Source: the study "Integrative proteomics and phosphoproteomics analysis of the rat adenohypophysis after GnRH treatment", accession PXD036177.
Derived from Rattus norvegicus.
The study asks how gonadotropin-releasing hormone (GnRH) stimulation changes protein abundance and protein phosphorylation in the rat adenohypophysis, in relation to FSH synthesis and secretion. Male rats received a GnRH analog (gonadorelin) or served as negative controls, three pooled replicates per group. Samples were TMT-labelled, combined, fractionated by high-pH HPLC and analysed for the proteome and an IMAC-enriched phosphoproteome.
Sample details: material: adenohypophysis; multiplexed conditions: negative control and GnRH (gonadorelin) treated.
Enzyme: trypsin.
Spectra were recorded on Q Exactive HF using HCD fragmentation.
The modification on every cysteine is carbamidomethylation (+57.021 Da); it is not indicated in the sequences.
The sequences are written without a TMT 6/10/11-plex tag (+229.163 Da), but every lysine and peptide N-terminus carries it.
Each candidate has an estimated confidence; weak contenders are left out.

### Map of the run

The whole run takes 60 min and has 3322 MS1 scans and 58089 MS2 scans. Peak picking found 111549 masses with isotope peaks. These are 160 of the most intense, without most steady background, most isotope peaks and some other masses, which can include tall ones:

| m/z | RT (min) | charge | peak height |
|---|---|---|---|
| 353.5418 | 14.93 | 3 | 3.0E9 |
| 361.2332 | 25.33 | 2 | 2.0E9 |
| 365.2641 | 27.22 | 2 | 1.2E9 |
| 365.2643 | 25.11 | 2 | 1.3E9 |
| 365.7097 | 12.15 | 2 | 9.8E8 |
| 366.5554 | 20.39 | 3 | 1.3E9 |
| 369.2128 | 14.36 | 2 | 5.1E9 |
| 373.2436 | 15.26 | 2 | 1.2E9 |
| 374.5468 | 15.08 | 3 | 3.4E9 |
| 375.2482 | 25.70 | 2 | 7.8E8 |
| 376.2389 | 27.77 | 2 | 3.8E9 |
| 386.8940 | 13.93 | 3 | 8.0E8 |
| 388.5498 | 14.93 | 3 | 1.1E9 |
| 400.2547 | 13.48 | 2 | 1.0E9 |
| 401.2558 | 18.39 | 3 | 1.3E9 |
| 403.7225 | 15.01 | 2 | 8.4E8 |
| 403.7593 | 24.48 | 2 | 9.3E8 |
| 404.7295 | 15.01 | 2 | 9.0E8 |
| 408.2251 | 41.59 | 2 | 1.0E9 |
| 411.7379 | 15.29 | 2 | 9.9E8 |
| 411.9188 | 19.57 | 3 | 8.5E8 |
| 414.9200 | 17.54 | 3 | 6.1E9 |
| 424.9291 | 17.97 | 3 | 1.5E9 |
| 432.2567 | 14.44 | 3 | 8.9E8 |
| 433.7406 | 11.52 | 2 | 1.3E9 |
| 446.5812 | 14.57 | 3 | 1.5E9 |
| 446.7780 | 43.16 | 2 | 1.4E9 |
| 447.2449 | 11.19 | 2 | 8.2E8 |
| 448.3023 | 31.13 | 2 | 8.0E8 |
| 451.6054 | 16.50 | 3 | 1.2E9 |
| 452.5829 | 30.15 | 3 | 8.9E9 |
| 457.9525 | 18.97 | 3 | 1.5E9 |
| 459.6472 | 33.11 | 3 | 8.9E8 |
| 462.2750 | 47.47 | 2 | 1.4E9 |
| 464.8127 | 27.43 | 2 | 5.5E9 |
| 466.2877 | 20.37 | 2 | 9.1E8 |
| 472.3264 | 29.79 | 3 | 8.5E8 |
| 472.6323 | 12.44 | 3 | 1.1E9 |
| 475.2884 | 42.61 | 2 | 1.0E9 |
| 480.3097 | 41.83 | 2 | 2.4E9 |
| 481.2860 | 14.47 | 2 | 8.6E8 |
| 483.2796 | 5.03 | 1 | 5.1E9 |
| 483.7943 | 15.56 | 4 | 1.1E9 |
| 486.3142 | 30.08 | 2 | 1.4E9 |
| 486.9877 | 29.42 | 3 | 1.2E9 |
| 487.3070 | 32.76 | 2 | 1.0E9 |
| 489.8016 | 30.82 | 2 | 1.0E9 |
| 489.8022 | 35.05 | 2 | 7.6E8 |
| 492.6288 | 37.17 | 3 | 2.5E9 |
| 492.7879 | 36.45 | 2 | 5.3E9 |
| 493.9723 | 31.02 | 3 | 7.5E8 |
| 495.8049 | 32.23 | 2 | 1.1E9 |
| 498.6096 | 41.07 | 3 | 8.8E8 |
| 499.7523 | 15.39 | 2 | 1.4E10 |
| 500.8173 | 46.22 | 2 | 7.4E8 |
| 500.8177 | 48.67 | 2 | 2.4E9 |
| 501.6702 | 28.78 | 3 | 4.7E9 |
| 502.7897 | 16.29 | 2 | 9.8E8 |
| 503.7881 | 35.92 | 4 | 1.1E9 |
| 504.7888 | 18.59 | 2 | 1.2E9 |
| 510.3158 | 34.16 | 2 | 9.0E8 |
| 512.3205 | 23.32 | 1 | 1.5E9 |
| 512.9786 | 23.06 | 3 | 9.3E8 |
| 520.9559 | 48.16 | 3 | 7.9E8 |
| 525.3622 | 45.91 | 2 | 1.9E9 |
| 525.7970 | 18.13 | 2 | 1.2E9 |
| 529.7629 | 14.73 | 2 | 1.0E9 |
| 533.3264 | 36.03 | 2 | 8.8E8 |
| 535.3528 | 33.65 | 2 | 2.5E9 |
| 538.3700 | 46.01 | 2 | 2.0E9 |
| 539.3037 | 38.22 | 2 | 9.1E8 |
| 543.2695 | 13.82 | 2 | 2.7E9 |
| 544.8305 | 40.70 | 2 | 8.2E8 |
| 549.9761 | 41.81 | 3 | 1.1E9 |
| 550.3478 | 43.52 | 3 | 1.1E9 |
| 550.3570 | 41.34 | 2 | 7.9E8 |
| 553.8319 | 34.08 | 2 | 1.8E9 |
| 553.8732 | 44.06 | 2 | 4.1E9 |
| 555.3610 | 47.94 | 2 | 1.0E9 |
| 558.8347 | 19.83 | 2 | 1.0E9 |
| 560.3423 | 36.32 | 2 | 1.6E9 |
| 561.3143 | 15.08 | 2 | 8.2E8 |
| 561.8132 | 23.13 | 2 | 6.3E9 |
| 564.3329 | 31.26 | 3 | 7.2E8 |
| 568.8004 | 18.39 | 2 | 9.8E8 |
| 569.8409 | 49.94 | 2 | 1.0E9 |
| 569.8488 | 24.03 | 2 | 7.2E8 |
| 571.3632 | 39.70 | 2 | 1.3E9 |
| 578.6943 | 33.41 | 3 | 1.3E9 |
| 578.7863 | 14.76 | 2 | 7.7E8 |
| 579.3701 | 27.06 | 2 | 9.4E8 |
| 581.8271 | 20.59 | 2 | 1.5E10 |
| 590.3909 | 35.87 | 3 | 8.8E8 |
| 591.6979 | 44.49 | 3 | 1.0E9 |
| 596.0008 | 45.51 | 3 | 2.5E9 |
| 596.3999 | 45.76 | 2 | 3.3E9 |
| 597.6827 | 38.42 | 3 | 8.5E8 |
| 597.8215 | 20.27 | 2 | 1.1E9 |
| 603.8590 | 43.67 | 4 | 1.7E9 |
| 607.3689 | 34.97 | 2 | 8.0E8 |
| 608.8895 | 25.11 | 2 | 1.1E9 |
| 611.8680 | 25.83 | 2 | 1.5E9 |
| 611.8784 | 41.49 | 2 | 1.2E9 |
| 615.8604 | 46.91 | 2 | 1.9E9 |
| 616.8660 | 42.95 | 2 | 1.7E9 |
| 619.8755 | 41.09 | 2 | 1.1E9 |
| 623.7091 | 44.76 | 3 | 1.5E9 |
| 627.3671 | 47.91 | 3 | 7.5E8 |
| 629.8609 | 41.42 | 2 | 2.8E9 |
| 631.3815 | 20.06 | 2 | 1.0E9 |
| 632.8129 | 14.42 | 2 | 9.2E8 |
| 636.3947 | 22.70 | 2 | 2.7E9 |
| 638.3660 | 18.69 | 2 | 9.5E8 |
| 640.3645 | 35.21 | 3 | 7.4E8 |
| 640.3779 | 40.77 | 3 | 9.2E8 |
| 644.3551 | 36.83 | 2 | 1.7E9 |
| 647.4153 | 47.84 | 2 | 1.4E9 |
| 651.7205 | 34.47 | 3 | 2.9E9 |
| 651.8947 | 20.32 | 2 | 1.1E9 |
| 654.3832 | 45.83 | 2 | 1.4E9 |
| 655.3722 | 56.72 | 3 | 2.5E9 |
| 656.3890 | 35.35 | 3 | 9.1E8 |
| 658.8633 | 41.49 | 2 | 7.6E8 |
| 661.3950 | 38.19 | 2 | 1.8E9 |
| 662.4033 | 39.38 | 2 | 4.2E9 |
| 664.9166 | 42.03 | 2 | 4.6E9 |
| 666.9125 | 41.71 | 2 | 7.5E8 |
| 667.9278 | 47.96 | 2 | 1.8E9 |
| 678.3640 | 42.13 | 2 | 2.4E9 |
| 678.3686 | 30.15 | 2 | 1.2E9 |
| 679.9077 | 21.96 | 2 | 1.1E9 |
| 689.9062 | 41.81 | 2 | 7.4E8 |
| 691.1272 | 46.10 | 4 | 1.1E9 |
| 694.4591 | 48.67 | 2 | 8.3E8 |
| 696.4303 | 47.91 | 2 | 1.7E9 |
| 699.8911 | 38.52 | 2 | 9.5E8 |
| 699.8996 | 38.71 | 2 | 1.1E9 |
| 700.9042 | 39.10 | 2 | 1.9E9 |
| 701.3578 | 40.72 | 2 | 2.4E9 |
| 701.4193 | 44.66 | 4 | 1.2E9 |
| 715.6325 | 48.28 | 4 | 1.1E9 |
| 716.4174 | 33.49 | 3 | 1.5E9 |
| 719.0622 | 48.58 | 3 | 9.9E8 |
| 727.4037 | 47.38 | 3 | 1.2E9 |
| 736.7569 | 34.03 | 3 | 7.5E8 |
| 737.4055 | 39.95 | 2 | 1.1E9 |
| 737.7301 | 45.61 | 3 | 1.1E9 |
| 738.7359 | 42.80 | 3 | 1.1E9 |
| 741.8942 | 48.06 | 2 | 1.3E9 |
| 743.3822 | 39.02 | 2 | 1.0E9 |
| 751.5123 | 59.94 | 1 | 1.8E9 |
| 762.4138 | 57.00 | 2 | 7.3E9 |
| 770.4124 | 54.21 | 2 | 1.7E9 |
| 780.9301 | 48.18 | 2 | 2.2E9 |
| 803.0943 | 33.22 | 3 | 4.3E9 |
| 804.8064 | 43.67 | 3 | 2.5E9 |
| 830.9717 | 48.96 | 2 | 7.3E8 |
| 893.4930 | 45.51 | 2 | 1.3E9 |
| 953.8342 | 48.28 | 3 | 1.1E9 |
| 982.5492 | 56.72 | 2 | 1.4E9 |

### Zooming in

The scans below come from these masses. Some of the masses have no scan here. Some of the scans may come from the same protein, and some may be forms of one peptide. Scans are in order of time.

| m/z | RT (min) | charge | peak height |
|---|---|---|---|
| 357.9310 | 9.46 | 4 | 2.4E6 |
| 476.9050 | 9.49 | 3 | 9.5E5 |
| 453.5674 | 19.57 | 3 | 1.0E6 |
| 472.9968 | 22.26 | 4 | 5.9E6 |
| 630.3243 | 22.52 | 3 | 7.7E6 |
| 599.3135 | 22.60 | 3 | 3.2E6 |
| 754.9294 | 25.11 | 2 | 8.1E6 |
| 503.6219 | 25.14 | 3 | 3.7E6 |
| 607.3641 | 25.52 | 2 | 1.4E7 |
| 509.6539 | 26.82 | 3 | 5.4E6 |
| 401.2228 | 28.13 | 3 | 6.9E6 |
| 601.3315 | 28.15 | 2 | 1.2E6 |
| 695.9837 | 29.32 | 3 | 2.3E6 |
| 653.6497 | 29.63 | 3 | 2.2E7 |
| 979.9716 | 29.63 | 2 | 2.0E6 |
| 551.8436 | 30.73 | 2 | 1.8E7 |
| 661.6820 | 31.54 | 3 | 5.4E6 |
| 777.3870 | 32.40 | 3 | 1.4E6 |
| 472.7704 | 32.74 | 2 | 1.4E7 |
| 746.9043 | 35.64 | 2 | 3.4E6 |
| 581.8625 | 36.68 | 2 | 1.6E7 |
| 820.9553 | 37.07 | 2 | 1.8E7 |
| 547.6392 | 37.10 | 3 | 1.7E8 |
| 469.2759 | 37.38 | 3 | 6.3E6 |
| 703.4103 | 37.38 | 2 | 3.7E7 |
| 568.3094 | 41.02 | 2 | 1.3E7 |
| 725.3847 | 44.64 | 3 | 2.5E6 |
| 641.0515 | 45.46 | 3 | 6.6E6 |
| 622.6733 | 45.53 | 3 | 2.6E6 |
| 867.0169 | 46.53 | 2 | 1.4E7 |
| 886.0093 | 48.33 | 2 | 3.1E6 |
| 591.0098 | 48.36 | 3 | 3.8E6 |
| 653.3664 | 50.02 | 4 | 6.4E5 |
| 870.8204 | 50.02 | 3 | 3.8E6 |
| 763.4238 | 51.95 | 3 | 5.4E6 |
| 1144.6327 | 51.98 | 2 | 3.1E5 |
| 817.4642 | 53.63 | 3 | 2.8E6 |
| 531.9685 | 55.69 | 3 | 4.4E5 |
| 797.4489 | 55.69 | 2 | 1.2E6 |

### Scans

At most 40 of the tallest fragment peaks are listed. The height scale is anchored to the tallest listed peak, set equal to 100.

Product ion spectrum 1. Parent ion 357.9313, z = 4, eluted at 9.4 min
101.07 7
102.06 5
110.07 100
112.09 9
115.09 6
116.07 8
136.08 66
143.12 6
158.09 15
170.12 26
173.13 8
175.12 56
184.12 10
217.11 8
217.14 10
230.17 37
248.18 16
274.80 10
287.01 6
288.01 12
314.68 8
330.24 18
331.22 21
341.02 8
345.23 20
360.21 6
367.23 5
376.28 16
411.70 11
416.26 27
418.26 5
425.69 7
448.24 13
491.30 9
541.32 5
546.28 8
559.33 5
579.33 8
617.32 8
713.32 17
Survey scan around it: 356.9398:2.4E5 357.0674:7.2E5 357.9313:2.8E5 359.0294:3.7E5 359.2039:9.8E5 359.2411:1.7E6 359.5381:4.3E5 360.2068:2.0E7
ID: HGCEHYAGLR 99%
Source protein: T-box transcription factor 19 (Tbx19, D3Z977)
Ions assigned:
102.06	imm. E
110.07	imm. H
112.09	imm. R-NH3
136.08	imm. Y
158.09	y1-NH3+
175.12	y1+
184.12	b1++
230.17	cleaved tag
345.23	y3+
367.23	b1+
416.26	y4+
425.69	b5++
579.33	y5+
713.32	b4+

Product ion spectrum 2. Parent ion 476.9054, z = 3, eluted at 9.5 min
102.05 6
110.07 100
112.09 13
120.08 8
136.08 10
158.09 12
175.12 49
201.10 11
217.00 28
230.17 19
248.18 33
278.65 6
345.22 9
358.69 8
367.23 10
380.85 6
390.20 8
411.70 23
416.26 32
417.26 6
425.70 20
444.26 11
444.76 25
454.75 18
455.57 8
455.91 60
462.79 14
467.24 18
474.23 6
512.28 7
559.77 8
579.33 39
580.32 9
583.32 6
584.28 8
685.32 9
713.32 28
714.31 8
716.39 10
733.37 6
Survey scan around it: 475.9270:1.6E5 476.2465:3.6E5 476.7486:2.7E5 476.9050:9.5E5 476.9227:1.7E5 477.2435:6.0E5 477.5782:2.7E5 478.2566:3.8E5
Same neutral mass as scan 1, in a different charge state and at about the same time. Shared peaks include scan 1's b1+, b4+, b5++, y1+, y3+, y4+ and y5+.
ID: HGCEHYAGLR 99%
Source protein: T-box transcription factor 19 (Tbx19, D3Z977)
Ions assigned:
102.05	imm. E
110.07	imm. H
112.09	imm. R-NH3
136.08	imm. Y
158.09	y1-NH3+
175.12	y1+
230.17	cleaved tag
345.22	y3+
358.69	y6++
367.23	b1+
416.26	y4+
425.70	b5++
579.33	y5+
713.32	b4+
716.39	y6+

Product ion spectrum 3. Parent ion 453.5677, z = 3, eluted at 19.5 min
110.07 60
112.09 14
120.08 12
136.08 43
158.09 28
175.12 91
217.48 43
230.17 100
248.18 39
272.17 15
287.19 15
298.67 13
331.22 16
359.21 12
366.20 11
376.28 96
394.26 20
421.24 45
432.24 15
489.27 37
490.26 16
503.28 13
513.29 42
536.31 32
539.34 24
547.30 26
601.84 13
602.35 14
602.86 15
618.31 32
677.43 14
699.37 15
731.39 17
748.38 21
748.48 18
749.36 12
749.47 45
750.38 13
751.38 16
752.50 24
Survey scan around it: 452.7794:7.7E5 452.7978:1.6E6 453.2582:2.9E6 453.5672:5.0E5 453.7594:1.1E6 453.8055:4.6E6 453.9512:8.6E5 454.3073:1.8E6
ID: GPEM(ox)YCK 98%
Source protein: Laminin subunit alpha 2 (Lama2, A0A8I5ZPP7)
Ions assigned:
136.08	imm. Y
230.17	cleaved tag
287.19	b1+
376.28	y1+
513.29	b3+
536.31	y2+
699.37	y3+

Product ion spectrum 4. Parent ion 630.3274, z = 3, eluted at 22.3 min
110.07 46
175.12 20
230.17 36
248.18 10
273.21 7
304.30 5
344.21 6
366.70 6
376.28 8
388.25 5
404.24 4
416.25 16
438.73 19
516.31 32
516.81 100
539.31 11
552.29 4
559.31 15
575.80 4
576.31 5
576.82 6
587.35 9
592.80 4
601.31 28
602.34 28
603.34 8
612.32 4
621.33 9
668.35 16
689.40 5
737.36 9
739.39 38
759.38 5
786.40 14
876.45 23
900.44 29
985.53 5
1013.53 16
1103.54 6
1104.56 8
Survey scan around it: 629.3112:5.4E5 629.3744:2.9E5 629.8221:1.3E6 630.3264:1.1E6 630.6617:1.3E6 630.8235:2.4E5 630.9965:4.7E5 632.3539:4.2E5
ID: WPTGDNIHAEHQVR 99%
Source protein: Pumilio homolog 1 (Pum1, A6ISP6)
Ions assigned:
110.07	imm. H
175.12	y1+
230.17	cleaved tag
388.25	a1+
416.25	b1+
438.73	y7++
539.31	y4+
552.29	y9++
575.80	b8++
668.35	y5+
737.36	y13++
739.39	y6+
786.40	b5+
876.45	y7+
900.44	b6+
985.53	a7+
1013.53	b7+

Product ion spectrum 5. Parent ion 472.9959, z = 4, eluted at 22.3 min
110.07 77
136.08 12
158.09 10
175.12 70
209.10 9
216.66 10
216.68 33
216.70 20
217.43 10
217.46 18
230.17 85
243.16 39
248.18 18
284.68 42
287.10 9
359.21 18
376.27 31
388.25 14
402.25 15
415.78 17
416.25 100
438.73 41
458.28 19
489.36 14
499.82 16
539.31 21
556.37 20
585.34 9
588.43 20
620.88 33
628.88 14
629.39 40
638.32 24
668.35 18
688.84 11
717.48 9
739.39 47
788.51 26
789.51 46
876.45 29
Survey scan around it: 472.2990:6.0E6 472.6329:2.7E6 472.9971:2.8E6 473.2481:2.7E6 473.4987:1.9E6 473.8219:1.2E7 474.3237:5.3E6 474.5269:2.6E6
The same neutral mass as scan 4, in a different charge state and at about the same time. Shared peaks include scan 4's b1+, y1+, y4+, y5+, y6+, y7+ and y7++.
ID: WPTGDNIHAEHQVR 99%
Source protein: Pumilio homolog 1 (Pum1, A6ISP6)
Ions assigned:
110.07	imm. H
158.09	y1-NH3+
175.12	y1+
209.10	int(HA)
230.17	cleaved tag
287.10	int(GDN)
388.25	a1+
402.25	y3+
416.25	b1+
438.73	y7++
539.31	y4+
638.32	y11++
668.35	y5+
688.84	y12++
739.39	y6+
876.45	y7+

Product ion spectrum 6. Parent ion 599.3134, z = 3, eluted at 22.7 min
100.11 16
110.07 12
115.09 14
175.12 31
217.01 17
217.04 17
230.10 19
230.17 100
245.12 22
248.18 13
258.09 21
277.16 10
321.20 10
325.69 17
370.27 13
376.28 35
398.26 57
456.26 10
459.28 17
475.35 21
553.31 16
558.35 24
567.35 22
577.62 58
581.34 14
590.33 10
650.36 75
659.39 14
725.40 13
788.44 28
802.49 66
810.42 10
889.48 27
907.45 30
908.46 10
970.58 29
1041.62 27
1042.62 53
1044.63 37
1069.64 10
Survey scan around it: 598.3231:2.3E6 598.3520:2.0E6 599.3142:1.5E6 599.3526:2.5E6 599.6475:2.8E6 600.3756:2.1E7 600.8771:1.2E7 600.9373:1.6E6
ID: TQVTETPCPPPSPR 99%
Source protein: Kelch domain containing 4 (Klhdc4, D3ZU48)
Ions assigned:
175.12	y1+
230.17	cleaved tag
277.16	y5++
325.69	y6++
456.26	y4+
459.28	b2+
553.31	y5+
558.35	b3+
650.36	y6+
659.39	b4+
788.44	b5+
889.48	b6+
907.45	y8+

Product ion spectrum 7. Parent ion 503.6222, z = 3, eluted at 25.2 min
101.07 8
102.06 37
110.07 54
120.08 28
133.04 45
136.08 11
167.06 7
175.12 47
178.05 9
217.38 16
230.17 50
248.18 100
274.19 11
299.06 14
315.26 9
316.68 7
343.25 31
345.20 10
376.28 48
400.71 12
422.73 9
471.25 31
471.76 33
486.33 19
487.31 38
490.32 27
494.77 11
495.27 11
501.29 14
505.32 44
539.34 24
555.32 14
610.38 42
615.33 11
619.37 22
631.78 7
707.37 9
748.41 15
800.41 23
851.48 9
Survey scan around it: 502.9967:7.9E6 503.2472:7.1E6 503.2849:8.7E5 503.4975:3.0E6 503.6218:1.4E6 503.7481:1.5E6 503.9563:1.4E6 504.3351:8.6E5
ID: N(deam)GVNQGVAYK 99%
Source protein: ASH2 like histone lysine methyltransferase complex subunit (Ash2l, A0A0G2JT90)
Ions assigned:
101.07	imm. Q
136.08	imm. Y
230.17	cleaved tag
345.20	b1+
376.28	y1+
501.29	b3+
539.34	y2+
610.38	y3+
615.33	b4+
800.41	b6+

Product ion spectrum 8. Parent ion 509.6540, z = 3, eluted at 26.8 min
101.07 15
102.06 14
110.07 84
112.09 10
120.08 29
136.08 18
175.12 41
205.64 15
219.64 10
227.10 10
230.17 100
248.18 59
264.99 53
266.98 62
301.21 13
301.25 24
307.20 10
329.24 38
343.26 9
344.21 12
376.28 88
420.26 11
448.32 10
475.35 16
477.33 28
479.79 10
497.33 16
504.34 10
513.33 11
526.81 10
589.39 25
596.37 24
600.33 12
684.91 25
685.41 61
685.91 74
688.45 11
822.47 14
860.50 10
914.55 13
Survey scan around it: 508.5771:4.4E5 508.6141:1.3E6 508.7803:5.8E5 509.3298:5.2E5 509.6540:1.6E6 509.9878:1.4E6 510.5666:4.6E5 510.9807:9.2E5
ID: NLRPEVNVK 99%
Source protein: Laminin subunit alpha 2 (Lama2, A0A8I5ZPP7)
Ions assigned:
102.06	imm. E
112.09	imm. R-NH3
230.17	cleaved tag
307.20	b3++
344.21	b1+
376.28	y1+
420.26	b5++
475.35	y2+
526.81	b7++
589.39	y3+
596.37	b3-NH3+
688.45	y4+
822.47	b5-NH3+
914.55	y6+

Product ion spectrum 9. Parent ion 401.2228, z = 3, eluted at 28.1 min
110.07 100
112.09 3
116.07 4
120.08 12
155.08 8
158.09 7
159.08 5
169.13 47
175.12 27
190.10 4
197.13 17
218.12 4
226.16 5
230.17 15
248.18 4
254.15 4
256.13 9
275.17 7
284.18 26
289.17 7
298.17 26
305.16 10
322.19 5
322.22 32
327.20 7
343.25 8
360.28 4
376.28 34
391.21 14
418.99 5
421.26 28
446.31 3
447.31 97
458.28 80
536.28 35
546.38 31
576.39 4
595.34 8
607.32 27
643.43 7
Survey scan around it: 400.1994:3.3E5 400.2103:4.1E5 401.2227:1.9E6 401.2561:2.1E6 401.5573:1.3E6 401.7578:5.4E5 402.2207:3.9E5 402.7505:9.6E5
ID: LDHADVFR 99%
Source protein: SET binding factor 1 (Sbf1, M0RAP5)
Ions assigned:
110.07	imm. H
112.09	imm. R-NH3
120.08	imm. F
158.09	y1-NH3+
175.12	y1+
230.17	cleaved tag
289.17	b3-H2O++
298.17	b3++
305.16	y2-NH3+
322.19	y2+
343.25	b1+
391.21	b5++
421.26	y3+
458.28	b2+
536.28	y4+
595.34	b3+
607.32	y5+

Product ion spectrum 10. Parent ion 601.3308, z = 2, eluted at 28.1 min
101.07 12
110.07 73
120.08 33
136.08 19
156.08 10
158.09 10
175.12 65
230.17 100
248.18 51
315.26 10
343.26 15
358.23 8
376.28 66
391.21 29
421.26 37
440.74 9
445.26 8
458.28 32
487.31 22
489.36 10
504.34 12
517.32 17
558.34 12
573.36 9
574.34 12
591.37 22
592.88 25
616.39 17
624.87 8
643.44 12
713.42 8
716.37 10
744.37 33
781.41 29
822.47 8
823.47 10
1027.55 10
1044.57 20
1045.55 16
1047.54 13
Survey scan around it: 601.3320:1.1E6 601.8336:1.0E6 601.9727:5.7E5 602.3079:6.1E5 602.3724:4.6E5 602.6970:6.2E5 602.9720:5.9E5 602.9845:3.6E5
The same neutral mass as scan 9, in a different charge state and at about the same time. Shared peaks include that scan's b1+, b2+, b5++, y1+ and y3+.
ID: LDHADVFR 98%
Source protein: SET binding factor 1 (Sbf1, M0RAP5)
Ions assigned:
110.07	imm. H
120.08	imm. F
158.09	y1-NH3+
175.12	y1+
230.17	cleaved tag
315.26	a1+
343.26	b1+
391.21	b5++
421.26	y3+
440.74	b6++
458.28	b2+
744.37	y6+
781.41	b5+
1027.55	b7+

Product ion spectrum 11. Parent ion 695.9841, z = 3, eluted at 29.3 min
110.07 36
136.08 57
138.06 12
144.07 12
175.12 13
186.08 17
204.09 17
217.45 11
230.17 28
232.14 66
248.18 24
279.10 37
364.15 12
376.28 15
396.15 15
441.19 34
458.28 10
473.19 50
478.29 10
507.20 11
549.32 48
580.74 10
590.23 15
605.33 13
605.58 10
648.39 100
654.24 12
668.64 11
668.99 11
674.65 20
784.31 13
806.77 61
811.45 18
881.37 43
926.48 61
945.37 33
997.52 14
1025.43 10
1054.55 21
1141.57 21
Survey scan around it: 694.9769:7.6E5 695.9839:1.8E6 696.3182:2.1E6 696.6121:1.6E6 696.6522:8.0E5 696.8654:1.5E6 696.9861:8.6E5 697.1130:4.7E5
ID: FTAVYDAGSPGHM(ox)CDGR 99%
Source protein: Laminin subunit alpha 2 (Lama2, A0A8I5ZPP7)
Ions assigned:
110.07	imm. H
136.08	imm. Y
175.12	y1+
230.17	cleaved tag
232.14	y2+
279.10	int(YD)
364.15	y6-CH4SO++
396.15	y6++
441.19	y8-CH4SO++
473.19	y8++
478.29	b2+
507.20	y4+
549.32	b3+
580.74	y11++
590.23	y5-CH4SO+
648.39	b4+
654.24	y5+
674.65	parent-CH4SO+++
784.31	y7-CH4SO+
811.45	b5+
881.37	y8-CH4SO+
926.48	b6+
945.37	y8+
997.52	b7+
1054.55	b8+
1141.57	b9+

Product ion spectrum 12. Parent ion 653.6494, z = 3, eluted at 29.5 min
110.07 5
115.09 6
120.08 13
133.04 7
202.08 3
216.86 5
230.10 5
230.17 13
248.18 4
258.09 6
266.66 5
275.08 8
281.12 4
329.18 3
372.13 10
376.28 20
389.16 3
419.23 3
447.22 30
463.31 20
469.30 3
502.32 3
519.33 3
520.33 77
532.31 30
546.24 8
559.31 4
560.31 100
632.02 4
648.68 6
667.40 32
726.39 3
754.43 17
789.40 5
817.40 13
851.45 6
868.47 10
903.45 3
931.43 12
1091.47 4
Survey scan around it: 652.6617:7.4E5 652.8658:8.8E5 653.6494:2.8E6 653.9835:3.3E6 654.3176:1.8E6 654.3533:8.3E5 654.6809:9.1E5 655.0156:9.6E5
ID: GCIPCNCNSFGSK 99%
Source protein: Laminin subunit alpha 2 (Lama2, A0A8I5ZPP7)
Ions assigned:
120.08	imm. F
133.04	imm. C(cam)
202.08	int(NS)
230.10	int(PC-CO)
230.17	cleaved tag
258.09	int(PC)
275.08	int(CN)
372.13	int(PCN)
376.28	y1+
419.23	a2+
447.22	b2+
463.31	y2+
502.32	y3-H2O+
520.33	y3+
532.31	a3+
560.31	b3+
667.40	y4+
754.43	y5+
789.40	a5+
817.40	b5+
851.45	y6-NH3+
868.47	y6+
931.43	b6+
1091.47	b7+

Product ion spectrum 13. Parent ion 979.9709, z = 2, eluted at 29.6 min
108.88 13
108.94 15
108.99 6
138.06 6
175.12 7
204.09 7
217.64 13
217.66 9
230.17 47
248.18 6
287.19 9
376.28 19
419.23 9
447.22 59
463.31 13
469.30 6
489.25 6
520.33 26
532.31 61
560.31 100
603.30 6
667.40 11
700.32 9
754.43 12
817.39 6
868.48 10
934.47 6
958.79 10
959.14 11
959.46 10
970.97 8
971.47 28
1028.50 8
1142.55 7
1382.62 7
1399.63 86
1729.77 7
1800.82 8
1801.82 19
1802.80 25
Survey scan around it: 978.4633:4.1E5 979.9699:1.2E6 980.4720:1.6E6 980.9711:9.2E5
Same neutral mass as scan 12, at another charge and at about the same time. Recurring here: scan 12's b3+, b5+, y1+, y2+, y3+, y4+, y5+ and y6+.
ID: GCIPCNCNSFGSK 99%
Source protein: Laminin subunit alpha 2 (Lama2, A0A8I5ZPP7)
Ions assigned:
230.17	cleaved tag
287.19	b1+
376.28	y1+
419.23	a2+
447.22	b2+
463.31	y2+
520.33	y3+
532.31	a3+
560.31	b3+
667.40	y4+
700.32	y10++
754.43	y5+
817.39	b5+
868.48	y6+
970.97	parent-H2O++
1028.50	y7+
1142.55	y8+
1399.63	y10+

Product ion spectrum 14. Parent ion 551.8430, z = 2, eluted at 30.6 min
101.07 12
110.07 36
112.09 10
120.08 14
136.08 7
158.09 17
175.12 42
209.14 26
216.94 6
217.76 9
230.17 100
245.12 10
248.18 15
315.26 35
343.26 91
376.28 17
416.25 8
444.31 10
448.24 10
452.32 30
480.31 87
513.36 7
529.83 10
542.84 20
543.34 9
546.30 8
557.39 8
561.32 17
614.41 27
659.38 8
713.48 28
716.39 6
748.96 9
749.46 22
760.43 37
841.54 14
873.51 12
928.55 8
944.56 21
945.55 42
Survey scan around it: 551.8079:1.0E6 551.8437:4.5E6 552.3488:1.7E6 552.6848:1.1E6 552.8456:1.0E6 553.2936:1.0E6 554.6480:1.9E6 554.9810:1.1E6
ID: ITLGVQSR 99%
Source protein: Mitochondrial adenyl nucleotide antiporter SLC25A25 (Slc25a25, Q8K3P6)
Ions assigned:
101.07	imm. Q
112.09	imm. R-NH3
158.09	y1-NH3+
175.12	y1+
230.17	cleaved tag
245.12	y2-NH3+
315.26	a1+
343.26	b1+
444.31	b2+
542.84	parent-H2O++
543.34	parent-NH3++
546.30	y5+
557.39	b3+
614.41	b4+
659.38	y6+
713.48	b5+
760.43	y7+
841.54	b6+
928.55	b7+

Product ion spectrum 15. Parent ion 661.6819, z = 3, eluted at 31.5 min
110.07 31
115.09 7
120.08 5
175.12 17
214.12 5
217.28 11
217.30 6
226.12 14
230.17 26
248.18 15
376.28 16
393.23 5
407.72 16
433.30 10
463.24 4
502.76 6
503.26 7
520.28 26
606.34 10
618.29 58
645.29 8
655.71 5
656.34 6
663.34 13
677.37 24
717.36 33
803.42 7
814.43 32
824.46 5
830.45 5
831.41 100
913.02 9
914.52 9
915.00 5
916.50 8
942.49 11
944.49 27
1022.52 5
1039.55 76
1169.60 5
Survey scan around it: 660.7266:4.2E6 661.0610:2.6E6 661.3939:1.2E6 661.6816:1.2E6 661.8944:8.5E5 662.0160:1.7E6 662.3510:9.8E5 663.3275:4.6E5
ID: DSADVNIPQHANVAFR 99%
Source protein: Similar to 5730420B22Rik protein (Predicted) (Txndc16, A6KDZ1)
Ions assigned:
110.07	imm. H
120.08	imm. F
175.12	y1+
214.12	int(VN)
226.12	int(PQ)
230.17	cleaved tag
393.23	y3+
407.72	y7++
463.24	y8-NH3++
503.26	b3+
520.28	y9++
606.34	y5+
618.29	b4+
677.37	y6+
717.36	b5+
803.42	a6+
814.43	y7+
831.41	b6+
916.50	a7+
942.49	y8+
944.49	b7+
1022.52	y9-NH3+
1039.55	y9+
1169.60	b9+

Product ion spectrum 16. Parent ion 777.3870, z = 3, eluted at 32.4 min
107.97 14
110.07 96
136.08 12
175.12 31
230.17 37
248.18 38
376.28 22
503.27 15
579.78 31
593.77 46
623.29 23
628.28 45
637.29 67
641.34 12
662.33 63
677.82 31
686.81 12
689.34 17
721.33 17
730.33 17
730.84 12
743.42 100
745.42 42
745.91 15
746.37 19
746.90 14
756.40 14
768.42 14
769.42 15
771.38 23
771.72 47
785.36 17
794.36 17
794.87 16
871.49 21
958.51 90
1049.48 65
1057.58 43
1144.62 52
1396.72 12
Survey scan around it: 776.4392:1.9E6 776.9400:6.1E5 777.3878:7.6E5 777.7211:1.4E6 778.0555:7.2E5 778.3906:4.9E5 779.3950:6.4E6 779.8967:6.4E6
ID: DSAWGTSDHSVSQPIMVQR 99%
Source protein: Pumilio homolog 1 (Pum1, A6ISP6)
Ions assigned:
110.07	imm. H
175.12	y1+
230.17	cleaved tag
503.27	b3+
593.77	b9++
628.28	b10-H2O++
637.29	b10++
641.34	y11++
677.82	b11-H2O++
686.81	b11++
689.34	b4+
721.33	b12-H2O++
743.42	y6+
746.37	b5+
771.38	parent-H2O+++
771.72	parent-NH3+++
785.36	b13-H2O++
794.36	b13++
871.49	y7+
958.51	y8+
1049.48	b8+
1057.58	y9+
1144.62	y10+

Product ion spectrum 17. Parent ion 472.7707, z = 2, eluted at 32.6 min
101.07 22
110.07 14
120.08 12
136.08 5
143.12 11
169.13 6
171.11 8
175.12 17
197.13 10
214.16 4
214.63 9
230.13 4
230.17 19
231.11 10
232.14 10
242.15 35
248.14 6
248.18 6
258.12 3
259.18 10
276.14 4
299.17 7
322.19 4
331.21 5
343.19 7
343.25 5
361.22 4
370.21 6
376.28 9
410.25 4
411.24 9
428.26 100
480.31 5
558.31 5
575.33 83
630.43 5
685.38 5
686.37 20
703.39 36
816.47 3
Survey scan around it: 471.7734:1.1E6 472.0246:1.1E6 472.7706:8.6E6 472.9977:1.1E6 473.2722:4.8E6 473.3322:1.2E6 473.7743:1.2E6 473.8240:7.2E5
ID: none found

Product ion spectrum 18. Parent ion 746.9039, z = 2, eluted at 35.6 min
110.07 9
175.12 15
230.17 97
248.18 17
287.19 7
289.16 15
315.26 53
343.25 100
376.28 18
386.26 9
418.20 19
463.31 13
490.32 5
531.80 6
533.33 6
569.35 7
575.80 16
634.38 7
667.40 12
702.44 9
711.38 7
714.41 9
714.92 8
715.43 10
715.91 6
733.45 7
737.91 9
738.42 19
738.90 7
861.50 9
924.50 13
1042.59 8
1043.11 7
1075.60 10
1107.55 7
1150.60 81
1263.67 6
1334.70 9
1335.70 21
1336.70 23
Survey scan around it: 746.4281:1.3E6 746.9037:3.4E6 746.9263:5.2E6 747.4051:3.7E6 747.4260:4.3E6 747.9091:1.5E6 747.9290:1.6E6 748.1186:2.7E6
ID: GVFTVQVDENR 99%
Source protein: Laminin subunit alpha 2 (Lama2, A0A8I5ZPP7)
Ions assigned:
175.12	y1+
230.17	cleaved tag
287.19	b1+
289.16	y2+
386.26	b2+
418.20	y3+
533.33	b3+
634.38	b4+
715.43	b5-H2O+
733.45	b5+
861.50	b6+
1075.60	b8+
1107.55	y9+
Probable second peptide in the scan: IPEGEAGFSK, charge 2, m/z 746.93; its peaks: y1+ 376.28, y2+ 463.31, b3+ 569.35, y4+ 667.40, y7+ 924.50, y9+ 1150.60

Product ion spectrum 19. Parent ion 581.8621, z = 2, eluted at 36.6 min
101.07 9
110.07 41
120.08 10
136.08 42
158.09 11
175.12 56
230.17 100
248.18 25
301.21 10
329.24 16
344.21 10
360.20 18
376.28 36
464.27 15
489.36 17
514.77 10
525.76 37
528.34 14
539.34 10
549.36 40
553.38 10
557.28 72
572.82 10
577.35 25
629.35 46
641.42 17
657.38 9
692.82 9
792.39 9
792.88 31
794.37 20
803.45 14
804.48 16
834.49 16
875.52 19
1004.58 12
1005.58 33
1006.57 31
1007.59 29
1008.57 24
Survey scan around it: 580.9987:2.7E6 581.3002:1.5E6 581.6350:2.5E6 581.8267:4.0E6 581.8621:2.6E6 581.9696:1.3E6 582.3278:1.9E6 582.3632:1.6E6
ID: VAQIYAIR 99%
Source protein: Small ribosomal subunit protein uS9 (Rps16, P62250)
Ions assigned:
101.07	imm. Q
136.08	imm. Y
158.09	y1-NH3+
175.12	y1+
230.17	cleaved tag
329.24	b1+
528.34	b3+
641.42	b4+
804.48	b5+
834.49	y7+
875.52	b6+

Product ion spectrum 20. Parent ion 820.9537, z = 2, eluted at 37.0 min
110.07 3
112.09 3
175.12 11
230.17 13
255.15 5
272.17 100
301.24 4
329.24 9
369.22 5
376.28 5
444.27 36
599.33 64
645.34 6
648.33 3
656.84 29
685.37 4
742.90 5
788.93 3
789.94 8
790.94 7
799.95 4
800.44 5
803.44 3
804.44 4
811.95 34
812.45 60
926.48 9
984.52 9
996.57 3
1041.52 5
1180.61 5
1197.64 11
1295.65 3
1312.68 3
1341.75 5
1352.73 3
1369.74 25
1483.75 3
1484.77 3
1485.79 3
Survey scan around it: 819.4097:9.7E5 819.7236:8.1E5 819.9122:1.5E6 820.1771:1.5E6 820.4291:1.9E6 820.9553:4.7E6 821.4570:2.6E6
ID: VN(deam)GRPLEMIEPR 99%
Source protein: Small ribosomal subunit protein uS9 (Rps16, P62250)
Ions assigned:
112.09	imm. R-NH3
175.12	y1+
230.17	cleaved tag
255.15	y2-NH3+
272.17	y2+
301.24	a1+
329.24	b1+
444.27	b2+
599.33	y10++
645.34	y5+
648.33	y11-NH3++
656.84	y11++
685.37	b10++
811.95	parent-H2O++
812.45	parent-NH3++
984.52	y8+
996.57	b7+
1180.61	y10-NH3+
1197.64	y10+
1295.65	y11-NH3+
1341.75	a10+
1369.74	b10+

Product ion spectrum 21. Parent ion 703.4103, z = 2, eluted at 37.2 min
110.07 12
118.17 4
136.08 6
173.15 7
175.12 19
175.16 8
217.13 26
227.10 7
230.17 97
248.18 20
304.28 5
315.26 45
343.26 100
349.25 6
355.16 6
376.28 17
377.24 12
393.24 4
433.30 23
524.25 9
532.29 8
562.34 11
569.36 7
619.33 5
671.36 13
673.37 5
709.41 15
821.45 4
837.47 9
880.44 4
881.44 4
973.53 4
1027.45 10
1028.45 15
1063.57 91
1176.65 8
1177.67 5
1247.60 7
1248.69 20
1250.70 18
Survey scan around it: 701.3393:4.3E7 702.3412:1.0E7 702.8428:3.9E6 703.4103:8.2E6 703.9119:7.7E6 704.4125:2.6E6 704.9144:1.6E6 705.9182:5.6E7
ID: LPEQFEGK 99%
Source protein: Laminin subunit alpha 2 (Lama2, A0A8I5ZPP7)
Ions assigned:
227.10	int(PE)
230.17	cleaved tag
315.26	a1+
343.26	b1+
355.16	int(PEQ)
376.28	y1+
433.30	y2+
532.29	y7++
562.34	y3+
569.36	b3+
709.41	y4+
837.47	y5+
973.53	b6+
1063.57	y7+

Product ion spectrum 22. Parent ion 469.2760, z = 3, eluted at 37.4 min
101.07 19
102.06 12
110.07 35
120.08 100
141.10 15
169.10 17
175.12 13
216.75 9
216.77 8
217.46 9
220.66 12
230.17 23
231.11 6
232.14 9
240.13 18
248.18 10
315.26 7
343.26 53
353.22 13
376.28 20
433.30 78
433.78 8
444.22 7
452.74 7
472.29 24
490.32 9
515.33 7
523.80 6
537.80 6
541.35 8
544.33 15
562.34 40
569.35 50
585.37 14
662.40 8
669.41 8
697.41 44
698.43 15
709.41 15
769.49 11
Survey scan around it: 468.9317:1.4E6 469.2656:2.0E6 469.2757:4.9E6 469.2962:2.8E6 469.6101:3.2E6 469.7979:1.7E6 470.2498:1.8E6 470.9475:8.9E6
Same neutral mass as scan 21, in a different charge state and at about the same time. Shared peaks include that scan's b1+, b3+, y1+, y2+, y3+ and y4+.
ID: LPEQFEGK 99%
Source protein: Laminin subunit alpha 2 (Lama2, A0A8I5ZPP7)
Ions assigned:
101.07	imm. Q
102.06	imm. E
120.08	imm. F
230.17	cleaved tag
315.26	a1+
343.26	b1+
376.28	y1+
433.30	y2+
541.35	a3+
544.33	y3-H2O+
562.34	y3+
569.35	b3+
669.41	a4+
697.41	b4+
709.41	y4+

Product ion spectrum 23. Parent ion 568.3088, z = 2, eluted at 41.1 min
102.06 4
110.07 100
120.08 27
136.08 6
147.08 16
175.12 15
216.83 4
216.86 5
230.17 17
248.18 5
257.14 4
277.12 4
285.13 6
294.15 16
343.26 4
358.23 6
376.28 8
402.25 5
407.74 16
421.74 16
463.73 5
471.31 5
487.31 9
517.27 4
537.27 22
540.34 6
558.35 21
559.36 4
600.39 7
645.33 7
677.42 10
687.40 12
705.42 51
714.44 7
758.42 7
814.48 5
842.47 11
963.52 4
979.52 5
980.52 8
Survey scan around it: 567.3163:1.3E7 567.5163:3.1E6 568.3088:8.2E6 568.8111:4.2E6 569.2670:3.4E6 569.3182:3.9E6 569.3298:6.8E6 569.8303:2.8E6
ID: QLSFHFQ 99%
Source protein: Tryptophan--tRNA ligase, cytoplasmic (Wars1, Q6P7B0)
Ions assigned:
110.07	imm. H
120.08	imm. F
147.08	y1+
230.17	cleaved tag
257.14	int(FH-CO)
277.12	y2-NH3+
285.13	int(FH)
294.15	y2+
358.23	b1+
421.74	b5++
471.31	b2+
540.34	b3-H2O+
558.35	b3+
677.42	a4+
687.40	b4-H2O+
705.42	b4+
814.48	a5+
842.47	b5+

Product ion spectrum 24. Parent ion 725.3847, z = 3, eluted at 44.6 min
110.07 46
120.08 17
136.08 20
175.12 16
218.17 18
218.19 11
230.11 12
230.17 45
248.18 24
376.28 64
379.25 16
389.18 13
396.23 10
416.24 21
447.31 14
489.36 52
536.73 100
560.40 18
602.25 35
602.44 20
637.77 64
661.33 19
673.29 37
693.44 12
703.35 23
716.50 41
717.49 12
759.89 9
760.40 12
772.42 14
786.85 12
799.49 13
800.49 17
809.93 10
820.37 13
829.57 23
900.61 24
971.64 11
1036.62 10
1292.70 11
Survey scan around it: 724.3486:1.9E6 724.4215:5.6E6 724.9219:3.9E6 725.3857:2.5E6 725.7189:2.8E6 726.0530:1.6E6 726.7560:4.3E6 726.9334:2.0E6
ID: DVESCHDMAALNILK 99%
Source protein: Double-stranded RNA-binding protein Staufen homolog 1 (Stau1, Q66HP4)
Ions assigned:
110.07	imm. H
230.17	cleaved tag
376.28	y1+
489.36	y2+
536.73	b7++
602.25	b8++
602.44	y3+
637.77	b9++
673.29	b10++
786.85	b12++
820.37	b5+
829.57	y5+
900.61	y6+
971.64	y7+

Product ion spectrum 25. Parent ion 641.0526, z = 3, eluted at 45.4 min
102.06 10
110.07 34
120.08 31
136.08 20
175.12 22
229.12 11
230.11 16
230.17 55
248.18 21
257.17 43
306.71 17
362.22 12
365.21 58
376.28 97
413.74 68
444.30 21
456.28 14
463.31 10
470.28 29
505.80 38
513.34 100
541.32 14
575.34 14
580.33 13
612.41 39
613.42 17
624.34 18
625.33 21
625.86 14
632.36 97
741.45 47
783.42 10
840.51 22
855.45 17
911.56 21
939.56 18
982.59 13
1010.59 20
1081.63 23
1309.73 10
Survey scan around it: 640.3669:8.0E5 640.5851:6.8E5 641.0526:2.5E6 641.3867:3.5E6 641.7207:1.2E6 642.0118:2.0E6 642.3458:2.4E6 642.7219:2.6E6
ID: TLMGPPLAAVEVHK 99%
Source protein: Similar to 5730420B22Rik protein (Predicted) (Txndc16, A6KDZ1)
Ions assigned:
102.06	imm. E
110.07	imm. H
229.12	int(VE)
230.17	cleaved tag
257.17	y2++
306.71	y3++
362.22	y4-H2O++
376.28	y1+
444.30	b2+
456.28	y6++
513.34	y2+
575.34	b3+
612.41	y3+
632.36	b4+
741.45	y4+
840.51	y5+
911.56	y6+
939.56	b7+
982.59	y7+
1010.59	b8+
1081.63	b9+
1309.73	b11+

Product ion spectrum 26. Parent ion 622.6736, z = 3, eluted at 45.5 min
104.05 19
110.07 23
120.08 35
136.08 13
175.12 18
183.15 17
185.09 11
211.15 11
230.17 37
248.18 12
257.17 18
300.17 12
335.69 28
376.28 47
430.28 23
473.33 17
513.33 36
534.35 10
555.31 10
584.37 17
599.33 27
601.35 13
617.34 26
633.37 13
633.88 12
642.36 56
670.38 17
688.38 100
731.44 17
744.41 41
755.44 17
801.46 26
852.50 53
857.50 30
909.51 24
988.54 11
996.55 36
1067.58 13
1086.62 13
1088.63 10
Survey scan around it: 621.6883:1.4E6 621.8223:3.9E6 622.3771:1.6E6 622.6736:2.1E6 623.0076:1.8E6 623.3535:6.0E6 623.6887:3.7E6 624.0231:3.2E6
ID: TLNADLMM(ox)FAHK 95%
Source protein: Laminin subunit alpha 2 (Lama2, A0A8I5ZPP7)
Ions assigned:
104.05	imm. M
110.07	imm. H
120.08	imm. F
230.17	cleaved tag
257.17	y2++
376.28	y1+
513.33	y2+
584.37	y3+
601.35	parent-CH4SO+++
731.44	y4+
744.41	b5+
857.50	b6+
988.54	b7+
Probable second peptide in the scan: ASAASALASGPLPDLAAR, charge 3, m/z 623.35; its peaks: y1+ 175.12, y4+ 430.28, y6+ 642.36, b6+ 688.38, y7+ 755.44, y8+ 852.50, y9+ 909.51, y10+ 996.55

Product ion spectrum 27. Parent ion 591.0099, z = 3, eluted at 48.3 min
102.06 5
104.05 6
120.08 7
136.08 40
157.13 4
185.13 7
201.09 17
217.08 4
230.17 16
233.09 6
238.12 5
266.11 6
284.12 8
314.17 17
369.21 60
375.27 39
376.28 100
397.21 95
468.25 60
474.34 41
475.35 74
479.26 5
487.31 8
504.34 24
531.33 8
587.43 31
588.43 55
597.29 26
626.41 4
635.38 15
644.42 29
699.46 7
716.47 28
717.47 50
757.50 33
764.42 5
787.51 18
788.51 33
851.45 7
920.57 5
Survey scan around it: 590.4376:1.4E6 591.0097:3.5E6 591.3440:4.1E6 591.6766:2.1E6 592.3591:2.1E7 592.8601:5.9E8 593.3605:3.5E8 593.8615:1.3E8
ID: TLSLLYSEMQK 99%
Source protein: Osteoclastogenesis associated transmembrane protein 1 (Ostm1, Q4QQU9)
Ions assigned:
102.06	imm. E
104.05	imm. M
136.08	imm. Y
230.17	cleaved tag
376.28	y1+
487.31	y2-NH3+
504.34	y2+
531.33	b3+
626.41	b4-H2O+
635.38	y3+
644.42	b4+
757.50	b5+
764.42	y4+
851.45	y5+
920.57	b6+

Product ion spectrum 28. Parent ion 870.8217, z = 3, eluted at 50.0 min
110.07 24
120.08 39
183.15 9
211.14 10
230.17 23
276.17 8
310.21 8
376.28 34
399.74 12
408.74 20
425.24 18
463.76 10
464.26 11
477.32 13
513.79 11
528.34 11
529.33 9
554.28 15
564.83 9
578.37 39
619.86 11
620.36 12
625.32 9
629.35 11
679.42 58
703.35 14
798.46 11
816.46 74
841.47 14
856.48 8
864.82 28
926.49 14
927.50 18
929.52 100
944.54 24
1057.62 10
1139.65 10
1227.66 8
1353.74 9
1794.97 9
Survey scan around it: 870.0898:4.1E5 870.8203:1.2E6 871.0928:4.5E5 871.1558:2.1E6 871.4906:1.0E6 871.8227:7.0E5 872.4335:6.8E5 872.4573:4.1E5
ID: DEQTILPLVDEALQHTTTK 99%
Source protein: Laminin subunit alpha 2 (Lama2, A0A8I5ZPP7)
Ions assigned:
110.07	imm. H
183.15	int(LP-CO)
211.14	int(LP)
230.17	cleaved tag
310.21	int(PLV)
376.28	y1+
399.74	y5-H2O++
408.74	y5++
425.24	int(PLVD)
463.76	y6-H2O++
464.26	y6-NH3++
477.32	y2+
554.28	int(PLVDE)
564.83	y8++
578.37	y3+
625.32	int(PLVDEA)
629.35	y9++
679.42	y4+
703.35	b4+
798.46	y5-H2O+
841.47	y13++
864.82	parent-H2O+++
929.52	b6+
944.54	y6+
1057.62	y7+
1139.65	b8+
1353.74	b10+
1794.97	b14+

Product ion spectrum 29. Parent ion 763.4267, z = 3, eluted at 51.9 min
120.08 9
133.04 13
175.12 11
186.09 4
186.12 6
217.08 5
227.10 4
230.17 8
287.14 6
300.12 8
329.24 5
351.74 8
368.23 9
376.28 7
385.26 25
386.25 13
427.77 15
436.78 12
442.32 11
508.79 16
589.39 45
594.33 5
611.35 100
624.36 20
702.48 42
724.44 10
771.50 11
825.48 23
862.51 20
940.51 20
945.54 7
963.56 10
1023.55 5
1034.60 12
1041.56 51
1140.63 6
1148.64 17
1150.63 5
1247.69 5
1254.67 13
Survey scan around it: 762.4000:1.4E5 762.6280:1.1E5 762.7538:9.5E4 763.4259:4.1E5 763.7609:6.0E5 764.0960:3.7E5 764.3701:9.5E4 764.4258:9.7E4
ID: VLFICTANVTDTIPEPLR 99%
Source protein: Lon protease homolog, mitochondrial (Lonp1, Q924S5)
Ions assigned:
120.08	imm. F
133.04	imm. C(cam)
175.12	y1+
186.09	int(AN)
217.08	int(TD)
227.10	int(PE)
230.17	cleaved tag
287.14	int(TAN)
329.24	b1+
368.23	y3-NH3+
385.26	y3+
442.32	b2+
589.39	b3+
594.33	y5-NH3+
611.35	y5+
702.48	b4+
724.44	y6+
825.48	y7+
862.51	b5+
940.51	y8+
945.54	b6-H2O+
963.56	b6+
1023.55	y9-H2O+
1034.60	b7+
1041.56	y9+
1140.63	y10+
1148.64	b8+
1247.69	b9+
1254.67	y11+

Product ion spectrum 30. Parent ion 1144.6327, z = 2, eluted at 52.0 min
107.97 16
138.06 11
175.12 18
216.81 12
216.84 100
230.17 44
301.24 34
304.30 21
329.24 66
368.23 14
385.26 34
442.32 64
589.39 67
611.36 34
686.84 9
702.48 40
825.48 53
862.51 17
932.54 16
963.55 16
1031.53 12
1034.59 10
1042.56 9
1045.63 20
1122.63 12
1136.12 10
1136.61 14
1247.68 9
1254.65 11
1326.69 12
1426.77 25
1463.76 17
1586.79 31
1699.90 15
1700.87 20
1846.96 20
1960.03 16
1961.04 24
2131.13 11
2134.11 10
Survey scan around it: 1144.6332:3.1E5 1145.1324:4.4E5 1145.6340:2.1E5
Same neutral mass as scan 29, in a different charge state and at about the same time. The peaks in common include that scan's b6+, b7+, b9+, y1+, y3+, y5+, y7+ and y11+.
ID: VLFICTANVTDTIPEPLR 99%
Source protein: Lon protease homolog, mitochondrial (Lonp1, Q924S5)
Ions assigned:
175.12	y1+
230.17	cleaved tag
301.24	a1+
329.24	b1+
368.23	y3-NH3+
385.26	y3+
442.32	b2+
589.39	b3+
611.36	y5+
702.48	b4+
825.48	y7+
862.51	b5+
963.55	b6+
1034.59	b7+
1122.63	y10-H2O+
1136.12	parent-NH3++
1247.68	b9+
1254.65	y11+
1426.77	y13+
1463.76	b11+
1586.79	y14+
1699.90	y15+
1846.96	y16+
1960.03	y17+
1961.04	y17+ M+1

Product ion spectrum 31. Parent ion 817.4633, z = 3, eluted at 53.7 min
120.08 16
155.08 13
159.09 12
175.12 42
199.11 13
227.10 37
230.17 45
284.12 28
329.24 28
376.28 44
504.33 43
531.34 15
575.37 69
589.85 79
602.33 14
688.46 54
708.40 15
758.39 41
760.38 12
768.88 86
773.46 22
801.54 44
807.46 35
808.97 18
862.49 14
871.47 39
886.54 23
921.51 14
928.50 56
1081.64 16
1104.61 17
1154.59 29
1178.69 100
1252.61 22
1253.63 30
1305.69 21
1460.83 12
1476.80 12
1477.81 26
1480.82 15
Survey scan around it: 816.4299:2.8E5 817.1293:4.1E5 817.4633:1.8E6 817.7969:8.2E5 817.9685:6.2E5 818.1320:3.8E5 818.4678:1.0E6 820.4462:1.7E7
ID: FLSMVNTDDVNAIILAQK 99%
Source protein: KxDL motif-containing protein 1 (Kxd1, Q5M853)
Ions assigned:
120.08	imm. F
230.17	cleaved tag
376.28	y1+
504.33	y2+
575.37	y3+
688.46	y4+
708.40	b4+
801.54	y5+
807.46	b5+
921.51	b6+
1252.61	b9+
Probable second peptide in the scan: STLLELFGQIER, charge 2, m/z 817.97; its peaks: y1+ 175.12, b3+ 531.34, y5+ 602.33, b5+ 773.46, b6+ 886.54, y9+ 1104.61, b11+ 1460.83

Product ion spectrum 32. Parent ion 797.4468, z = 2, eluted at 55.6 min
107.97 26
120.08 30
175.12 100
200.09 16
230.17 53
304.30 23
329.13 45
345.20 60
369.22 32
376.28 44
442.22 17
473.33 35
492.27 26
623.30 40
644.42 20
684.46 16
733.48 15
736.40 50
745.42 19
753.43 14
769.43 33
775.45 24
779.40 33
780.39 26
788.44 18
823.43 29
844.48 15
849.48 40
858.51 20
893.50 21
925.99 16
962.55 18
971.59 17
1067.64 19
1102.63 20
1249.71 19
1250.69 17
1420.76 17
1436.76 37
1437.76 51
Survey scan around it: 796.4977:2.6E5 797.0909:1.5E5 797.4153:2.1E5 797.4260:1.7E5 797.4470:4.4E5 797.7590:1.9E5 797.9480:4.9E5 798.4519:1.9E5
ID: DFMILLTNLER 99%
Source protein: Laminin subunit alpha 2 (Lama2, A0A8I5ZPP7)
Ions assigned:
120.08	imm. F
175.12	y1+
230.17	cleaved tag
345.20	b1+
492.27	b2+
623.30	b3+
736.40	b4+
745.42	y6+
788.44	parent-H2O++
849.48	b5+
858.51	y7+
962.55	b6+
971.59	y8+
1102.63	y9+
1249.71	y10+

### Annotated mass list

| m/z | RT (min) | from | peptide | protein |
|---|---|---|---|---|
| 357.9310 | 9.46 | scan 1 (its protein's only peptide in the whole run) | HGCEHYAGLR | Tbx19 (rests on one peptide) |
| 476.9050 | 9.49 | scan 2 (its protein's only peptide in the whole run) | HGCEHYAGLR | Tbx19 (rests on one peptide) |
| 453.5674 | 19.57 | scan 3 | GPEM(ox)YCK | Lama2 |
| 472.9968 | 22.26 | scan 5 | WPTGDNIHAEHQVR | Pum1 |
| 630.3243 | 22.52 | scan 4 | WPTGDNIHAEHQVR | Pum1 |
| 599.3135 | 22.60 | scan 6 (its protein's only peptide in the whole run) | TQVTETPCPPPSPR | Klhdc4 (rests on one peptide) |
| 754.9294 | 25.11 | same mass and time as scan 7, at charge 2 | N(deam)GVNQGVAYK | Ash2l |
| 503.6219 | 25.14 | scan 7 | N(deam)GVNQGVAYK | Ash2l |
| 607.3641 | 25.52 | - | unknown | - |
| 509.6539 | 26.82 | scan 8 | NLRPEVNVK | Lama2 |
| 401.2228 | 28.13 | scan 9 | LDHADVFR | Sbf1 |
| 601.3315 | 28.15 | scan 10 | LDHADVFR | Sbf1 |
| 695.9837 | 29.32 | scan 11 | FTAVYDAGSPGHM(ox)CDGR | Lama2 |
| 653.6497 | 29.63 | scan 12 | GCIPCNCNSFGSK | Lama2 |
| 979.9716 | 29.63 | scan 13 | GCIPCNCNSFGSK | Lama2 |
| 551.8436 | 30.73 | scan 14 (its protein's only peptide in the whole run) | ITLGVQSR | Slc25a25 (rests on one peptide) |
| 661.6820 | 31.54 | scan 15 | DSADVNIPQHANVAFR | Txndc16 |
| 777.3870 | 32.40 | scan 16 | DSAWGTSDHSVSQPIMVQR | Pum1 |
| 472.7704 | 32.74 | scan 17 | unknown | - |
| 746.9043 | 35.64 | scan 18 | GVFTVQVDENR | Lama2 |
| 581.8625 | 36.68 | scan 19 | VAQIYAIR | Rps16 |
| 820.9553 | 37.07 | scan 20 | VN(deam)GRPLEMIEPR | Rps16 |
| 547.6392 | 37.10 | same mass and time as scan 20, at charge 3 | VN(deam)GRPLEMIEPR | Rps16 |
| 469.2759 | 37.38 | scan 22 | LPEQFEGK | Lama2 |
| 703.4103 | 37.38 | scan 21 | LPEQFEGK | Lama2 |
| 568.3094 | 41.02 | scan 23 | QLSFHFQ | Wars1 |
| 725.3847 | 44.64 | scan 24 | DVESCHDMAALNILK | Stau1 |
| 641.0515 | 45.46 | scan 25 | TLMGPPLAAVEVHK | Txndc16 |
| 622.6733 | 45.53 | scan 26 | TLNADLMM(ox)FAHK | Lama2 |
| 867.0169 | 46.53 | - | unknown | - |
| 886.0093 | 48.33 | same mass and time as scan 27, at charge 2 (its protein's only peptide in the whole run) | TLSLLYSEMQK | Ostm1 (rests on one peptide) |
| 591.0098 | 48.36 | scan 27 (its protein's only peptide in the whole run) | TLSLLYSEMQK | Ostm1 (rests on one peptide) |
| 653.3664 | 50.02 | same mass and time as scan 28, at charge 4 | DEQTILPLVDEALQHTTTK | Lama2 |
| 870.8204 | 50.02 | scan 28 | DEQTILPLVDEALQHTTTK | Lama2 |
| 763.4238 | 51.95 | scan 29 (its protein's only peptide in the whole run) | VLFICTANVTDTIPEPLR | Lonp1 (rests on one peptide) |
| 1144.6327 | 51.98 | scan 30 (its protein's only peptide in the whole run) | VLFICTANVTDTIPEPLR | Lonp1 (rests on one peptide) |
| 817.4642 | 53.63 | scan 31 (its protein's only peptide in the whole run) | FLSMVNTDDVNAIILAQK | Kxd1 (rests on one peptide) |
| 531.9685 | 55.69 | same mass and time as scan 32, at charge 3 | DFMILLTNLER | Lama2 |
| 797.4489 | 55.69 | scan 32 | DFMILLTNLER | Lama2 |

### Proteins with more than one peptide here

- Scans 3, 8, 11, 12, 13, 18, 21, 22, 26, 28 and 32: 9 peptides of Laminin subunit alpha 2 (Lama2, A0A8I5ZPP7). These scans cover residues 149-155, 337-348, 760-770, 1050-1062, 1277-1295, 1324-1331, 2563-2571, 2714-2724 and 3089-3105 of its 3203 residues.
- Scans 4, 5 and 16: 2 peptides of Pumilio homolog 1 (Pum1, A6ISP6). These scans cover residues 110-123 and 174-192 of its 1189 residues.
- Scans 15 and 25: 2 peptides of Similar to 5730420B22Rik protein (Predicted) (Txndc16, A6KDZ1). These scans cover residues 264-277 and 344-359 of its 853 residues.
- Scans 19 and 20: 2 peptides of Small ribosomal subunit protein uS9 (Rps16, P62250). These scans cover residues 34-45 and 78-85 of its 146 residues.